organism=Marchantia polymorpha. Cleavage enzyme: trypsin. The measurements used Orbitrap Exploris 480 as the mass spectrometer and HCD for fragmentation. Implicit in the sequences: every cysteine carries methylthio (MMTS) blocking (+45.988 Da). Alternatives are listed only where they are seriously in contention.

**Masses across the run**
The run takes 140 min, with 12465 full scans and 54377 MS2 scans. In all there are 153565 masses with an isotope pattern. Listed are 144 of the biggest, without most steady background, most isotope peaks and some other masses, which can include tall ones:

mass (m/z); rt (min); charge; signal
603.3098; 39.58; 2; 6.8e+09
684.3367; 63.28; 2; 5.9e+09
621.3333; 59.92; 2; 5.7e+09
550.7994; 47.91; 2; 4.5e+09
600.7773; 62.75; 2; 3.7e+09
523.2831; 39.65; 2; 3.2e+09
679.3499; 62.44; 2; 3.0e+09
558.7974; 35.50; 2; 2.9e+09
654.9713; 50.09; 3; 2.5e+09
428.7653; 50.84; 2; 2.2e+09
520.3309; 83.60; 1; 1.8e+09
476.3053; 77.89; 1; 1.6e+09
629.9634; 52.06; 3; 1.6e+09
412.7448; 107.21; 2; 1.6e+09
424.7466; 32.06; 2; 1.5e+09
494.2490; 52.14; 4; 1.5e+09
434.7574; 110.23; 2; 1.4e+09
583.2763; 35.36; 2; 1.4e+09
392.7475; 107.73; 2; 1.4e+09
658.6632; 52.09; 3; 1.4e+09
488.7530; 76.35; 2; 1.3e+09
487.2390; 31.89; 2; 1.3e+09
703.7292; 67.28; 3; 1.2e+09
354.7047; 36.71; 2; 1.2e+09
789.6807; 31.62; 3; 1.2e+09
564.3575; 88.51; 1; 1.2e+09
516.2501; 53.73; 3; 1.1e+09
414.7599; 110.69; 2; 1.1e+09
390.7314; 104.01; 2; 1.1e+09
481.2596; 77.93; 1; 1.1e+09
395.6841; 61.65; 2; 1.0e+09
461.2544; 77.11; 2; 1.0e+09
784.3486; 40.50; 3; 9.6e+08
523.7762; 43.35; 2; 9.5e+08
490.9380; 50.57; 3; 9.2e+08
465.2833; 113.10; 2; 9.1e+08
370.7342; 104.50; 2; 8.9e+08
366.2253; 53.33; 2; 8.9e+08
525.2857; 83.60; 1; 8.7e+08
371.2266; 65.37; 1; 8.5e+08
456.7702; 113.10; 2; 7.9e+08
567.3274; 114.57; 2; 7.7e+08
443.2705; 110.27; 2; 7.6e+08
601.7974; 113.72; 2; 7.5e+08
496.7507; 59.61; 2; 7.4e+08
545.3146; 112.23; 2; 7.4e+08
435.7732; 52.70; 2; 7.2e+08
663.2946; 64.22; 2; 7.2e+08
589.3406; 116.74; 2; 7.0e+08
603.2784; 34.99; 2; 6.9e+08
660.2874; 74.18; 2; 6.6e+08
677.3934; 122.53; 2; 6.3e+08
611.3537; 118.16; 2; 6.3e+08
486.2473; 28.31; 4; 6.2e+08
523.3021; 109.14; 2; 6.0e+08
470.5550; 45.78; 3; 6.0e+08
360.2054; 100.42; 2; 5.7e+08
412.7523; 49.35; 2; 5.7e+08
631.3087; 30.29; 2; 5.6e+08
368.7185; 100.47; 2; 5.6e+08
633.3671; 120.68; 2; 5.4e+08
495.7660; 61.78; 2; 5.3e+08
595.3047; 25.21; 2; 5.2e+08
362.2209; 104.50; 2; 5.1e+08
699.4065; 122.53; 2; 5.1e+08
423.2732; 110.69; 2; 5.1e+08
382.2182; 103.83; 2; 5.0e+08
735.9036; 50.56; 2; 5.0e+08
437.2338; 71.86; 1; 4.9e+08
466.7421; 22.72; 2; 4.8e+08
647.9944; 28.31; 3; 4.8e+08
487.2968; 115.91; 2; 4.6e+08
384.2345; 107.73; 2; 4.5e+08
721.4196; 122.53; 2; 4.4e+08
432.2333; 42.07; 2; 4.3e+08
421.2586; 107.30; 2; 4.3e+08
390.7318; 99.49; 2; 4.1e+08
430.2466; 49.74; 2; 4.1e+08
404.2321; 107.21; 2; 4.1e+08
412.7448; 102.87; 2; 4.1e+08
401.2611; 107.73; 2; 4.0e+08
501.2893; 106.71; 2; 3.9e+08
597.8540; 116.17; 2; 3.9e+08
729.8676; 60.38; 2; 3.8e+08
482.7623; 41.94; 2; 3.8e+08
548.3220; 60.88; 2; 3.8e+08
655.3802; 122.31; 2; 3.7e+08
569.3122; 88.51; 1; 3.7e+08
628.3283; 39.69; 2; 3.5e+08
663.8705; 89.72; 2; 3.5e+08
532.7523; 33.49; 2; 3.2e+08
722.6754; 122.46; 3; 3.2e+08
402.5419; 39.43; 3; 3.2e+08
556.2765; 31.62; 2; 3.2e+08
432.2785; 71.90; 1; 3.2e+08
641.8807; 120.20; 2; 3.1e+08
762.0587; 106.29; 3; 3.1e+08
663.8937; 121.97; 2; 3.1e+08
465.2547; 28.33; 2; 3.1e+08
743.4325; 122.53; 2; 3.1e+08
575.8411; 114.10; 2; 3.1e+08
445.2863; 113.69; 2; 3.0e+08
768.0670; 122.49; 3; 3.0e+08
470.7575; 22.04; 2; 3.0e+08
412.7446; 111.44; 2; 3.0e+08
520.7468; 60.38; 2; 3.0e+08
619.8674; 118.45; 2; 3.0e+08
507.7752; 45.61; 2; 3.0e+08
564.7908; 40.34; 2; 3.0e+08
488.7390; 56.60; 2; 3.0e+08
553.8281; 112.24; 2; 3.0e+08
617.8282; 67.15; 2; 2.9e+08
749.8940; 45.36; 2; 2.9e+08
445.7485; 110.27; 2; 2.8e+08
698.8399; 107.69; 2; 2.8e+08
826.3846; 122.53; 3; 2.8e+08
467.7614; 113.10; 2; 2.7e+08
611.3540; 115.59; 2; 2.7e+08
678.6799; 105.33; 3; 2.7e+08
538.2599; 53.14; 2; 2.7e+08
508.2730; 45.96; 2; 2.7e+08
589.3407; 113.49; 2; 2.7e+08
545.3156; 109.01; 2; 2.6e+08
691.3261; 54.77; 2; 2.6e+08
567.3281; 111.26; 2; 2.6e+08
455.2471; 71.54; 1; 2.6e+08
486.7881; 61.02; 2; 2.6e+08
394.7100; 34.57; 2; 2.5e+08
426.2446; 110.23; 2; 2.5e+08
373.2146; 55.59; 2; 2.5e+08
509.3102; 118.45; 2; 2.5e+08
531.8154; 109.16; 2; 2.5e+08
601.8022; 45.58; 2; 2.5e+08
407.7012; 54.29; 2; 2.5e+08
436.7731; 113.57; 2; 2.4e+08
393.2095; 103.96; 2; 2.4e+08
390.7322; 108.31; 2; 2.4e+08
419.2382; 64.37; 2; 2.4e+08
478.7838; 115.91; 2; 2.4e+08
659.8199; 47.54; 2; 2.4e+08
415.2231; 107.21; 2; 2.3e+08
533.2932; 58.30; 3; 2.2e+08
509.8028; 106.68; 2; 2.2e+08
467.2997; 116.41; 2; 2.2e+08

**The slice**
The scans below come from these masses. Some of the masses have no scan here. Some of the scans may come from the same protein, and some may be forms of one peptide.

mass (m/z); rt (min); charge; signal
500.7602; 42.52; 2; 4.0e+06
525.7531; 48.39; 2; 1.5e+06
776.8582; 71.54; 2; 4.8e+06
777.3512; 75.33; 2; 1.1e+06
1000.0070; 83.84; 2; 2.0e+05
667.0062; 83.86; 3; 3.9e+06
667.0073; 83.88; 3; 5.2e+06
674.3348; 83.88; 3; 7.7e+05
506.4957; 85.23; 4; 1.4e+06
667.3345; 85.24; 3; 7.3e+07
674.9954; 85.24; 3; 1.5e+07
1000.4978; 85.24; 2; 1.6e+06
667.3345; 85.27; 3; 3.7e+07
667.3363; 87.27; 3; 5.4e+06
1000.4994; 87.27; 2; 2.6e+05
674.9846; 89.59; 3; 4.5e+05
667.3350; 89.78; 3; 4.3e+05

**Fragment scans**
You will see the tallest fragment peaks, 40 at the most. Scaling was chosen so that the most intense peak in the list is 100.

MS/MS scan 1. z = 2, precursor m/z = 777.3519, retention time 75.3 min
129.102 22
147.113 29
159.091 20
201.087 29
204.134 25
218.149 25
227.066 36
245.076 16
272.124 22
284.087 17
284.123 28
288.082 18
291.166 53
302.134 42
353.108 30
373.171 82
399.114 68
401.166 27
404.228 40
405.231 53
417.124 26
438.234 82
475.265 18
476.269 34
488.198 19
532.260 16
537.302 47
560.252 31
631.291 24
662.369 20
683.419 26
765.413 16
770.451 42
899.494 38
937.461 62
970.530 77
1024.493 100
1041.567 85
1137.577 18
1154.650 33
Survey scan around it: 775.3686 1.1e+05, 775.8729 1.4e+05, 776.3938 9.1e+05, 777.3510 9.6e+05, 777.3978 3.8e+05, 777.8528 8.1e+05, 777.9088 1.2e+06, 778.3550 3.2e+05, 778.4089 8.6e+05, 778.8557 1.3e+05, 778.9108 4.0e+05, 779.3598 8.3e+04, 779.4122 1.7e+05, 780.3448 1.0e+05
Assigned peaks:
| m/z | ion |
|---|---|
| 147.113 | y1 +K |
| 204.134 | y2 +G |
| 291.166 | y3 +S |
| 438.234 | y4 +F |
| 537.302 | y5 +V |
| 765.413 | y7 +EV |
| 937.461 | y9 +GD |
| 1024.493 | y10 +S |
| 1137.577 | y11 +L |
| 245.076 | b2 +EN[+0.9840] |
| 417.124 | b4 +GD |
| 129.102 | y1-H2O |
| 227.066 | b2-H2O |
| 284.087 | b3-H2O |
| 399.114 | b4-H2O |
| 288.082 | internal N[+0.9840]GD |
| 373.171 | internal GDLS |
| 401.166 | internal N[+0.9840]GDL |
Likeliest peptide: EN[+0.9840]GDLSGDEVVFSGK (0.95)

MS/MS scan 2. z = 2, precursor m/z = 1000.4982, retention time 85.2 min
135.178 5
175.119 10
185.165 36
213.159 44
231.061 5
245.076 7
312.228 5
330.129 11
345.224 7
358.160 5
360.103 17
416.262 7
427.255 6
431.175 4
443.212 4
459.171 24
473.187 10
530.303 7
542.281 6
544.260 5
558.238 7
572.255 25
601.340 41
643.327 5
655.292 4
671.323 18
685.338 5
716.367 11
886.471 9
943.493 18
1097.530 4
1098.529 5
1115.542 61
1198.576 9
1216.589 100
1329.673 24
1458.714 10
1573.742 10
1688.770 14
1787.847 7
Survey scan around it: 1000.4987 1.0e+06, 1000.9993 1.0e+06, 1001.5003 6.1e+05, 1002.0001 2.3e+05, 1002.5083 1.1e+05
Assigned peaks:
| m/z | ion |
|---|---|
| 175.119 | y1 +R |
| 345.224 | y3 +GL |
| 416.262 | y4 +A |
| 530.303 | y5 +N |
| 601.340 | y6 +A |
| 716.367 | y7 +D |
| 886.471 | y9 +GL |
| 943.493 | y10 +G |
| 1115.542 | y12 +N[+0.9840]G |
| 1216.589 | y13 +T |
| 1329.673 | y14 +I |
| 1458.714 | y15 +E |
| 1573.742 | y16 +D |
| 1688.770 | y17 +D |
| 1787.847 | y18 +V |
| 213.159 | b2 +VI |
| 312.228 | b3 +V |
| 427.255 | b4 +D |
| 542.281 | b5 +D |
| 671.323 | b6 +E |
| 1097.530 | y12-H2O |
| 1198.576 | y13-H2O |
| 185.165 | a2 |
| 643.327 | a6 |
| 231.061 | internal DD |
| 245.076 | internal DE |
| 330.129 | internal VDD |
| 358.160 | internal DEI |
| 360.103 | internal DDE |
| 443.212 | internal IVDD |
| 459.171 | internal VDDE |
| 473.187 | internal DDEI |
| 1098.529 | y12-H2O isotope |
Likeliest peptide: VIVDDEITN[+0.9840]GGGLDANAGLR (0.95)

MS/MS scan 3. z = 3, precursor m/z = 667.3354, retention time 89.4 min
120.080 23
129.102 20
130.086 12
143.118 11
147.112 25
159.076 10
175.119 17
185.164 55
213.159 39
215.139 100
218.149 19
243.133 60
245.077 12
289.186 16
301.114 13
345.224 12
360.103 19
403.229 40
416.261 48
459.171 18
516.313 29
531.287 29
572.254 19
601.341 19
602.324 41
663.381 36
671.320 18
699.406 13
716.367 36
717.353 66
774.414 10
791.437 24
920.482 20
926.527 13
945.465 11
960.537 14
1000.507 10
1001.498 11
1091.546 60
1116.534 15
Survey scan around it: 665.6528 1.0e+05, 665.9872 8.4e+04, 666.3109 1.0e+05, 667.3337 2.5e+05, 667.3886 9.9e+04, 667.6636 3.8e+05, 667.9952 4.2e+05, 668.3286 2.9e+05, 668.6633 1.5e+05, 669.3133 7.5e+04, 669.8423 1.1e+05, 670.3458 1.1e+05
The same neutral mass as scan 2, at another charge, but 4 min later. A modification may sit on another residue here, which would move the fragments between the two sites. The peaks in common include scan 2's b2, b6, y1, y3 and y4.
Assigned peaks:
| m/z | ion |
|---|---|
| 175.119 | y1 +R |
| 345.224 | y3 +GL |
| 416.261 | y4 +A |
| 531.287 | y5 +N[+0.9840] |
| 602.324 | y6 +A |
| 717.353 | y7 +D |
| 1001.498 | y11 |
| 213.159 | b2 +VI |
| 671.320 | b6 |
| 185.164 | a2 |
| 360.103 | internal DDE |
| 459.171 | internal VDDE |
Likeliest peptide: VIVDDEITNGGGLDAN[+0.9840]AGLR (0.90)

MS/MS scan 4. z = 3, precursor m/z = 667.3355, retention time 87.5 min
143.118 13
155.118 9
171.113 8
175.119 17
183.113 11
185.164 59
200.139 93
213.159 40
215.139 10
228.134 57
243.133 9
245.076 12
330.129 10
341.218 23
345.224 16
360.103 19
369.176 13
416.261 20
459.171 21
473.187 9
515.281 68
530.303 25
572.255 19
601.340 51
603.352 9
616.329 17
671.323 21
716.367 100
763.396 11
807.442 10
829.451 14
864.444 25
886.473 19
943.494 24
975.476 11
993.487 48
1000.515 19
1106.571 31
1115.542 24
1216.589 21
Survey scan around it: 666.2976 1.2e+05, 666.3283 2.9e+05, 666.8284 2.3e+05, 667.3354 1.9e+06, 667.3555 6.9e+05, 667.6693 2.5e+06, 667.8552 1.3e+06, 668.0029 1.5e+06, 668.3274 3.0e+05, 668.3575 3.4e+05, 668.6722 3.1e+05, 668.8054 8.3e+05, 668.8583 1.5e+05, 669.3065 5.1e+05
The same precursor as scan 3, but 2 min earlier. A modification may sit on another residue here, which would move the fragments between the two sites. Shared peaks include that scan's b2, b6, y1, y3 and y4.
Assigned peaks:
| m/z | ion |
|---|---|
| 175.119 | y1 +R |
| 345.224 | y3 +GL |
| 416.261 | y4 +A |
| 530.303 | y5 +N |
| 601.340 | y6 +A |
| 716.367 | y7 +D |
| 829.451 | y8 +L |
| 886.473 | y9 +G |
| 943.494 | y10 +G |
| 1000.515 | y11 +G |
| 1115.542 | y12 +N[+0.9840] |
| 1216.589 | y13 +T |
| 213.159 | b2 +VI |
| 671.323 | b6 |
| 185.164 | a2 |
| 143.118 | internal GL-CO |
| 171.113 | internal GL |
| 215.139 | internal IT |
| 228.134 | internal GGL |
| 243.133 | internal EI |
| 245.076 | internal DE |
| 330.129 | internal VDD |
| 360.103 | internal DDE |
| 459.171 | internal VDDE |
| 473.187 | internal DDEI |
Likeliest peptide: VIVDDEITN[+0.9840]GGGLDANAGLR (0.99)

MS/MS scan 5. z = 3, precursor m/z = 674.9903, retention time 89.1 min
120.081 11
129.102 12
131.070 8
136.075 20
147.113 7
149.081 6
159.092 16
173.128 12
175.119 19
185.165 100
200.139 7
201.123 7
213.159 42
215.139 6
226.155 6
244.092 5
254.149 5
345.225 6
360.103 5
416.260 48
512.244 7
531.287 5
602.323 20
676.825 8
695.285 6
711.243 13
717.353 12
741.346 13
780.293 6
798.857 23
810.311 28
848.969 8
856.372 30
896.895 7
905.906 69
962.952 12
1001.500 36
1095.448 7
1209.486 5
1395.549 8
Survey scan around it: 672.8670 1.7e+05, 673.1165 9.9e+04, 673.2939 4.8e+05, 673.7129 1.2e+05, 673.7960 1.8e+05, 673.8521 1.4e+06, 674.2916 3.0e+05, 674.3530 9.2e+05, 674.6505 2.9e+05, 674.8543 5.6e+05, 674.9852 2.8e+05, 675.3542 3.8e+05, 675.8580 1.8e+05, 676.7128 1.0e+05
Assigned peaks:
| m/z | ion |
|---|---|
| 175.119 | y1 +R |
| 345.225 | y3 +GL |
| 416.260 | y4 +A |
| 741.346 | y15++ |
| 798.857 | y16++ +D |
| 856.372 | y17++ +D |
| 905.906 | y18++ +V |
| 213.159 | b2 +VI |
| 695.285 | b6 |
| 896.895 | y18-H2O++ |
| 185.165 | a2 |
| 215.139 | internal IT |
Likeliest peptide: VIVDDEITNGGGLDANAGLR plus an aluminium ion in place of three protons (+23.958 Da), site not determined (0.40)

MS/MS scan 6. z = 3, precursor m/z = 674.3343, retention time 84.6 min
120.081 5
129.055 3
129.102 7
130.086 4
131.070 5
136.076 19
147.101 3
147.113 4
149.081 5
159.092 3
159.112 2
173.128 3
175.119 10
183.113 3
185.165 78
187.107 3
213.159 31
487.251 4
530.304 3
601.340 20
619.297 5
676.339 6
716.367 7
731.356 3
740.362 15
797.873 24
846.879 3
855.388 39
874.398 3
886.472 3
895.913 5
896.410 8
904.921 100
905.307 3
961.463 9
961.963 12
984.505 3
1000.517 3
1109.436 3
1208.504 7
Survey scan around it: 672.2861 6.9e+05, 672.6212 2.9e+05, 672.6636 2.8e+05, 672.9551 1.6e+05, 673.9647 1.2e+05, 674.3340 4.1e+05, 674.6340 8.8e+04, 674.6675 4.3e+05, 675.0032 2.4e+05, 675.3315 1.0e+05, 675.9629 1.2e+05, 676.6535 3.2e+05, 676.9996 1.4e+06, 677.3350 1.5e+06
Relative to scan 4, the neutral mass is about 21.00 Da heavier. Recurring here: scan 4's b2, y1, y5, y6, y7, y9 and y11.
Assigned peaks:
| m/z | ion |
|---|---|
| 175.119 | y1 +R |
| 530.304 | y5 |
| 601.340 | y6 +A |
| 716.367 | y7 +D |
| 886.472 | y9 +GL |
| 1000.517 | y11 +GG |
| 740.362 | y15++ |
| 797.873 | y16++ +D |
| 855.388 | y17++ +D |
| 904.921 | y18++ +V |
| 961.463 | y19++ +I |
| 213.159 | b2 +VI |
| 731.356 | y15-H2O++ |
| 846.879 | y17-NH3++ |
| 895.913 | y18-H2O++ |
| 896.410 | y18-NH3++ |
| 185.165 | a2 |
| 961.963 | y19++ isotope |
Likeliest peptide: VIVDDEITNGGGLDANAGLR with a sodium ion in place of a proton (+21.982 Da) (unlocalised) (0.90)

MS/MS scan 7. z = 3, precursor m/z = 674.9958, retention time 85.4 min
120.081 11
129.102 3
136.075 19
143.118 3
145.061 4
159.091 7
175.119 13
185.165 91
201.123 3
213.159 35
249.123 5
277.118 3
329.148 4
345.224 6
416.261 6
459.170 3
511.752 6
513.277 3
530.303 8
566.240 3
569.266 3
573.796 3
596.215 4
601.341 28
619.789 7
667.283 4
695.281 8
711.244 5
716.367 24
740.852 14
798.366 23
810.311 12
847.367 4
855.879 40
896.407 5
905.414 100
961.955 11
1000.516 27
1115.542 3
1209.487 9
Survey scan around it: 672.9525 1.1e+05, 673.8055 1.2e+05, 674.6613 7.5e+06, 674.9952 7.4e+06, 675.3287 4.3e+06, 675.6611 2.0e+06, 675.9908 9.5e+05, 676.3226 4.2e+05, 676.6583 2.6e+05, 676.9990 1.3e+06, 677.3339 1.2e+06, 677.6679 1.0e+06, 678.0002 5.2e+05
Against scan 6, this peptide measures about 1.98 Da heavier. The peaks in common include scan 6's b2, y1, y5, y6, y7 and y11.
Assigned peaks:
| m/z | ion |
|---|---|
| 175.119 | y1 +R |
| 345.224 | y3 +GL |
| 416.261 | y4 +A |
| 530.303 | y5 +N |
| 601.341 | y6 +A |
| 716.367 | y7 +D |
| 1000.516 | y11 |
| 213.159 | b2 +VI |
| 566.240 | b5 +VD[+23.9581]D |
| 695.281 | b6 +E |
| 513.277 | y5-NH3 |
| 847.367 | y17-H2O++ |
| 185.165 | a2 |
| 667.283 | a6 |
Likeliest peptide: VIVDDEITNGGGLDANAGLR with an aluminium ion in place of three protons (+23.958 Da); the site is not settled (0.90)

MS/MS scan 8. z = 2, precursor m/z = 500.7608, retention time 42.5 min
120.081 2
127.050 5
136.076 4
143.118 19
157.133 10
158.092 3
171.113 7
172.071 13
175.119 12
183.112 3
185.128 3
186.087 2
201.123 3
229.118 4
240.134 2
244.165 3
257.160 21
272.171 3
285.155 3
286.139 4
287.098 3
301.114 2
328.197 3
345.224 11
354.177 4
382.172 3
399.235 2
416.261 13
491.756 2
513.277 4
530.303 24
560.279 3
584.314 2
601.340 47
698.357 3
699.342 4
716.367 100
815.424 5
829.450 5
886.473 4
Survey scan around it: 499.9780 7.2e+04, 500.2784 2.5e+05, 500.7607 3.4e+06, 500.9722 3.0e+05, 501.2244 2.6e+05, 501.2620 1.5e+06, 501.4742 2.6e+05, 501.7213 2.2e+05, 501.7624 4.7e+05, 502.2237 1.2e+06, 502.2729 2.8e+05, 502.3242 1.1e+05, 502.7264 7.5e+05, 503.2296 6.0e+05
Relative to scan 2, the neutral mass is about 999.47 Da lighter. Shared peaks include that scan's y1, y3, y4, y5, y6, y7 and y9.
Assigned peaks:
| m/z | ion |
|---|---|
| 175.119 | y1 +R |
| 345.224 | y3 +GL |
| 416.261 | y4 +A |
| 530.303 | y5 +N |
| 601.340 | y6 +A |
| 716.367 | y7 +D |
| 829.450 | y8 +L |
| 886.473 | y9 +G |
| 172.071 | b3 +GGG |
| 285.155 | b4 +L |
| 158.092 | y1-NH3 |
| 328.197 | y3-NH3 |
| 399.235 | y4-NH3 |
| 513.277 | y5-NH3 |
| 584.314 | y6-NH3 |
| 698.357 | y7-H2O |
| 699.342 | y7-NH3 |
| 382.172 | b5-H2O |
| 257.160 | a4 |
| 491.756 | precursor-H2O++ |
| 143.118 | internal GL-CO |
| 171.113 | internal GL |
| 186.087 | internal AN |
| 201.123 | internal LD-CO |
| 229.118 | internal LD |
| 286.139 | internal GLD |
| 301.114 | internal DAN |
Likeliest peptide: GGGLDANAGLR (0.99)

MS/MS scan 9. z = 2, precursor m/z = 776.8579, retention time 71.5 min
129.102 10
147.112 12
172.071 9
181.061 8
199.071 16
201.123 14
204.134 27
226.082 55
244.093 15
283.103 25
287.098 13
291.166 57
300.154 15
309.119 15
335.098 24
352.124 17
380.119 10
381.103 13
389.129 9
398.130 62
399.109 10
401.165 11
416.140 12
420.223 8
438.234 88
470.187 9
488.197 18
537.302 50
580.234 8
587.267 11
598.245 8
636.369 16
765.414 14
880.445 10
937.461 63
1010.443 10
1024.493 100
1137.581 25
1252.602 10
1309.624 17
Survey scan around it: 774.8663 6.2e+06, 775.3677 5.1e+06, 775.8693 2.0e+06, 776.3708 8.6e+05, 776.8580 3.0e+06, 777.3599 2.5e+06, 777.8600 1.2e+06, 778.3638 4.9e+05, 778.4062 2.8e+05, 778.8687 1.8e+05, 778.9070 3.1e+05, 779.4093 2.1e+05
Against scan 1, this peptide measures about 0.99 Da lighter. Recurring here: scan 1's y2, y3, y4, y5, y7, y9, y10 and y11. Shifted by that mass: scan 1's b2 to 244.093, b4 to 416.140.
Assigned peaks:
| m/z | ion |
|---|---|
| 147.112 | y1 +K |
| 204.134 | y2 +G |
| 291.166 | y3 +S |
| 438.234 | y4 +F |
| 537.302 | y5 +V |
| 636.369 | y6 +V |
| 765.414 | y7 +E |
| 880.445 | y8 +D |
| 937.461 | y9 +G |
| 1024.493 | y10 +S |
| 1137.581 | y11 +L |
| 1252.602 | y12 +D |
| 1309.624 | y13 +G |
| 244.093 | b2 +EN |
| 416.140 | b4 +GD |
| 129.102 | y1-H2O |
| 420.223 | y4-H2O |
| 226.082 | b2-H2O |
| 283.103 | b3-H2O |
| 398.130 | b4-H2O |
| 598.245 | b6-H2O |
| 172.071 | internal NG |
| 201.123 | internal LS |
| 287.098 | internal NGD |
| 389.129 | internal SGDE |
| 401.165 | internal GDEV |
Likeliest peptide: ENGDLSGDEVVFSGK (0.99)

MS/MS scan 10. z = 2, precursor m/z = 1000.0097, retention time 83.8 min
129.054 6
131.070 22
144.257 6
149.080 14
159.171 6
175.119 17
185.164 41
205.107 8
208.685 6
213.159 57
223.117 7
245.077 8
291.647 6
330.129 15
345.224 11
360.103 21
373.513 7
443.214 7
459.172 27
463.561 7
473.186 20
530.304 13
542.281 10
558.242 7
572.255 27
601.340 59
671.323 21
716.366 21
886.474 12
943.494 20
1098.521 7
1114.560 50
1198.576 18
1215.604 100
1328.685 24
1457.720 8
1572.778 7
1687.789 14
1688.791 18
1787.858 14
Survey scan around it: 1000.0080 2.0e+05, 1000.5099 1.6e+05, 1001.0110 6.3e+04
Against scan 2, this peptide measures about 0.98 Da lighter. Recurring here: scan 2's b6, y1, y3, y5, y6, y7, y9 and y10. Moved by the same mass: that scan's y12 to 1114.560, y13 to 1215.604, y14 to 1328.685, y15 to 1457.720, y17 to 1687.789.
Assigned peaks:
| m/z | ion |
|---|---|
| 175.119 | y1 +R |
| 345.224 | y3 +GL |
| 530.304 | y5 +NA |
| 601.340 | y6 +A |
| 716.366 | y7 +D |
| 886.474 | y9 +GL |
| 943.494 | y10 +G |
| 1114.560 | y12 +NG |
| 1215.604 | y13 +T |
| 1328.685 | y14 +I |
| 1457.720 | y15 +E |
| 1687.789 | y17 +DD |
| 213.159 | b2 +VI |
| 542.281 | b5 +VDD |
| 671.323 | b6 +E |
| 1198.576 | y13-NH3 |
| 185.164 | a2 |
| 245.077 | internal DE |
| 330.129 | internal VDD |
| 360.103 | internal DDE |
| 443.214 | internal IVDD |
| 459.172 | internal VDDE |
| 473.186 | internal DDEI |
| 1688.791 | y17 isotope |
Likeliest peptide: VIVDDEITNGGGLDANAGLR (0.99)

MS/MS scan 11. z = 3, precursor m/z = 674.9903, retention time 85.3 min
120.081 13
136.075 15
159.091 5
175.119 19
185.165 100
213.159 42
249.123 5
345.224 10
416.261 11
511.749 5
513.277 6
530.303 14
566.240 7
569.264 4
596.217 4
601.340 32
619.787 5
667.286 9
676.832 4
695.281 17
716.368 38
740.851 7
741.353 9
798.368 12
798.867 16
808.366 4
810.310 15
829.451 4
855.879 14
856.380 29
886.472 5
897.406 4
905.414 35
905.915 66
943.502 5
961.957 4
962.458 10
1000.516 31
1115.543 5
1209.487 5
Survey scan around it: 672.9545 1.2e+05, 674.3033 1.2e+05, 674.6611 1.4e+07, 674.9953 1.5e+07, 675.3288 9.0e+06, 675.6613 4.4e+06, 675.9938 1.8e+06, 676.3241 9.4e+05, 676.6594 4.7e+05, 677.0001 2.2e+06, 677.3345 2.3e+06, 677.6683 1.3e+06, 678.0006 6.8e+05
The same precursor as scan 7 and at about the same time. A modification may sit on another residue here, which would move the fragments between the two sites. Recurring here: that scan's b6, y1, y3, y4, y5, y6, y7 and y11.
Assigned peaks:
| m/z | ion |
|---|---|
| 175.119 | y1 +R |
| 345.224 | y3 +GL |
| 416.261 | y4 +A |
| 530.303 | y5 +N |
| 601.340 | y6 +A |
| 716.368 | y7 +D |
| 829.451 | y8 +L |
| 886.472 | y9 +G |
| 943.502 | y10 +G |
| 1000.516 | y11 +G |
| 741.353 | y15++ |
| 798.867 | y16++ +D |
| 856.380 | y17++ +D |
| 905.915 | y18++ +V |
| 962.458 | y19++ +I |
| 213.159 | b2 +VI |
| 695.281 | b6 |
| 808.366 | b7 +I |
| 513.277 | y5-NH3 |
| 185.165 | a2 |
| 667.286 | a6 |
Likeliest peptide: VIVDDEITNGGGLDANAGLR + an aluminium ion in place of three protons (+23.958 Da) (site open) (0.90)

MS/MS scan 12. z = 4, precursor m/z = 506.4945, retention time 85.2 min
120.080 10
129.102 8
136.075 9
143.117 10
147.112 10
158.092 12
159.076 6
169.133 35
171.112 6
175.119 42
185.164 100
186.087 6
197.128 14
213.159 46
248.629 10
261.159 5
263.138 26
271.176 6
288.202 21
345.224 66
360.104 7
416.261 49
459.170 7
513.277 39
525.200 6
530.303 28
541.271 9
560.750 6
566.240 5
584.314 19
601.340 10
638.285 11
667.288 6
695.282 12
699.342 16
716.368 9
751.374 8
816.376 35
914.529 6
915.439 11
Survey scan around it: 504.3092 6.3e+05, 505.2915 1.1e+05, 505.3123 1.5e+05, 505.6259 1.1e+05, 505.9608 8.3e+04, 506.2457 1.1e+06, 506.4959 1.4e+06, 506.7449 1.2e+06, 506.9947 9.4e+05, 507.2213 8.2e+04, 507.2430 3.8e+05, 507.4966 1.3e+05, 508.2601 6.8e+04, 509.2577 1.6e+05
Same neutral mass as scan 11, in a different charge state and at about the same time. A modification may sit on another residue here, which would move the fragments between the two sites. Shared peaks include scan 11's b2, b6, y1, y3, y4, y5, y6 and y7.
Assigned peaks:
| m/z | ion |
|---|---|
| 175.119 | y1 +R |
| 288.202 | y2 +L |
| 345.224 | y3 +G |
| 416.261 | y4 +A |
| 530.303 | y5 +N |
| 601.340 | y6 +A |
| 716.368 | y7 +D |
| 213.159 | b2 +VI |
| 566.240 | b5 +VD[+23.9581]D |
| 695.282 | b6 +E |
| 158.092 | y1-NH3 |
| 271.176 | y2-NH3 |
| 513.277 | y5-NH3 |
| 584.314 | y6-NH3 |
| 699.342 | y7-NH3 |
| 185.164 | a2 |
| 667.288 | a6 |
| 143.117 | internal GL-CO |
| 171.112 | internal GL |
| 186.087 | internal AN |
Likeliest peptide: VIVDDEITNGGGLDANAGLR with an aluminium ion in place of three protons (+23.958 Da) (unlocalised) (0.90)

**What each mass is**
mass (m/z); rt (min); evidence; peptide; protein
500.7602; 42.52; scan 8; GGGLDANAGLR; Eukaryotic translation initiation factor 5B (A0A176VVP8)
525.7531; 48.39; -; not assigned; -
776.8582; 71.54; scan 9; ENGDLSGDEVVFSGK; Eukaryotic translation initiation factor 5B (A0A176VVP8)
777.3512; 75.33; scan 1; EN[+0.9840]GDLSGDEVVFSGK; Eukaryotic translation initiation factor 5B (A0A176VVP8)
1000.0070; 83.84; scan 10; VIVDDEITNGGGLDANAGLR; Eukaryotic translation initiation factor 5B (A0A176VVP8)
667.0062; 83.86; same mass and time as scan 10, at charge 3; VIVDDEITNGGGLDANAGLR; Eukaryotic translation initiation factor 5B (A0A176VVP8)
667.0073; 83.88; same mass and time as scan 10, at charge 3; VIVDDEITNGGGLDANAGLR; Eukaryotic translation initiation factor 5B (A0A176VVP8)
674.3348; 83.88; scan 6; VIVDDEITNGGGLDANAGLR and a sodium ion in place of a proton (+21.982 Da), position not fixed by the fragments; Eukaryotic translation initiation factor 5B (A0A176VVP8)
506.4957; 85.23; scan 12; VIVDDEITNGGGLDANAGLR and an aluminium ion in place of three protons (+23.958 Da), position not fixed by the fragments; Eukaryotic translation initiation factor 5B (A0A176VVP8)
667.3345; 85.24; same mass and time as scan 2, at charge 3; VIVDDEITN[+0.9840]GGGLDANAGLR; Eukaryotic translation initiation factor 5B (A0A176VVP8)
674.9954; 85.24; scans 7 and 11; VIVDDEITNGGGLDANAGLR, carrying an aluminium ion in place of three protons (+23.958 Da) at an undetermined site; Eukaryotic translation initiation factor 5B (A0A176VVP8)
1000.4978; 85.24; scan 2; VIVDDEITN[+0.9840]GGGLDANAGLR; Eukaryotic translation initiation factor 5B (A0A176VVP8)
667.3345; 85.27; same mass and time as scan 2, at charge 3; VIVDDEITN[+0.9840]GGGLDANAGLR; Eukaryotic translation initiation factor 5B (A0A176VVP8)
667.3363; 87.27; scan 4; VIVDDEITN[+0.9840]GGGLDANAGLR; Eukaryotic translation initiation factor 5B (A0A176VVP8)
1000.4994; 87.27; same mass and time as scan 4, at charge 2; VIVDDEITN[+0.9840]GGGLDANAGLR; Eukaryotic translation initiation factor 5B (A0A176VVP8)
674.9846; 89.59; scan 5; VIVDDEITNGGGLDANAGLR plus an aluminium ion in place of three protons (+23.958 Da), site not determined (only a guess); Eukaryotic translation initiation factor 5B (A0A176VVP8), if the peptide is right
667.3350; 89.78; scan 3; VIVDDEITNGGGLDAN[+0.9840]AGLR; Eukaryotic translation initiation factor 5B (A0A176VVP8)

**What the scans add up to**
- Scans 1, 2, 3, 4, 6, 7, 8, 9, 10, 11 and 12: 3 peptides of Eukaryotic translation initiation factor 5B (AXG93_4242s1090, A0A176VVP8). These scans cover residues 375-389 and 400-419 of its 1601 residues. Scan 5 may belong here too.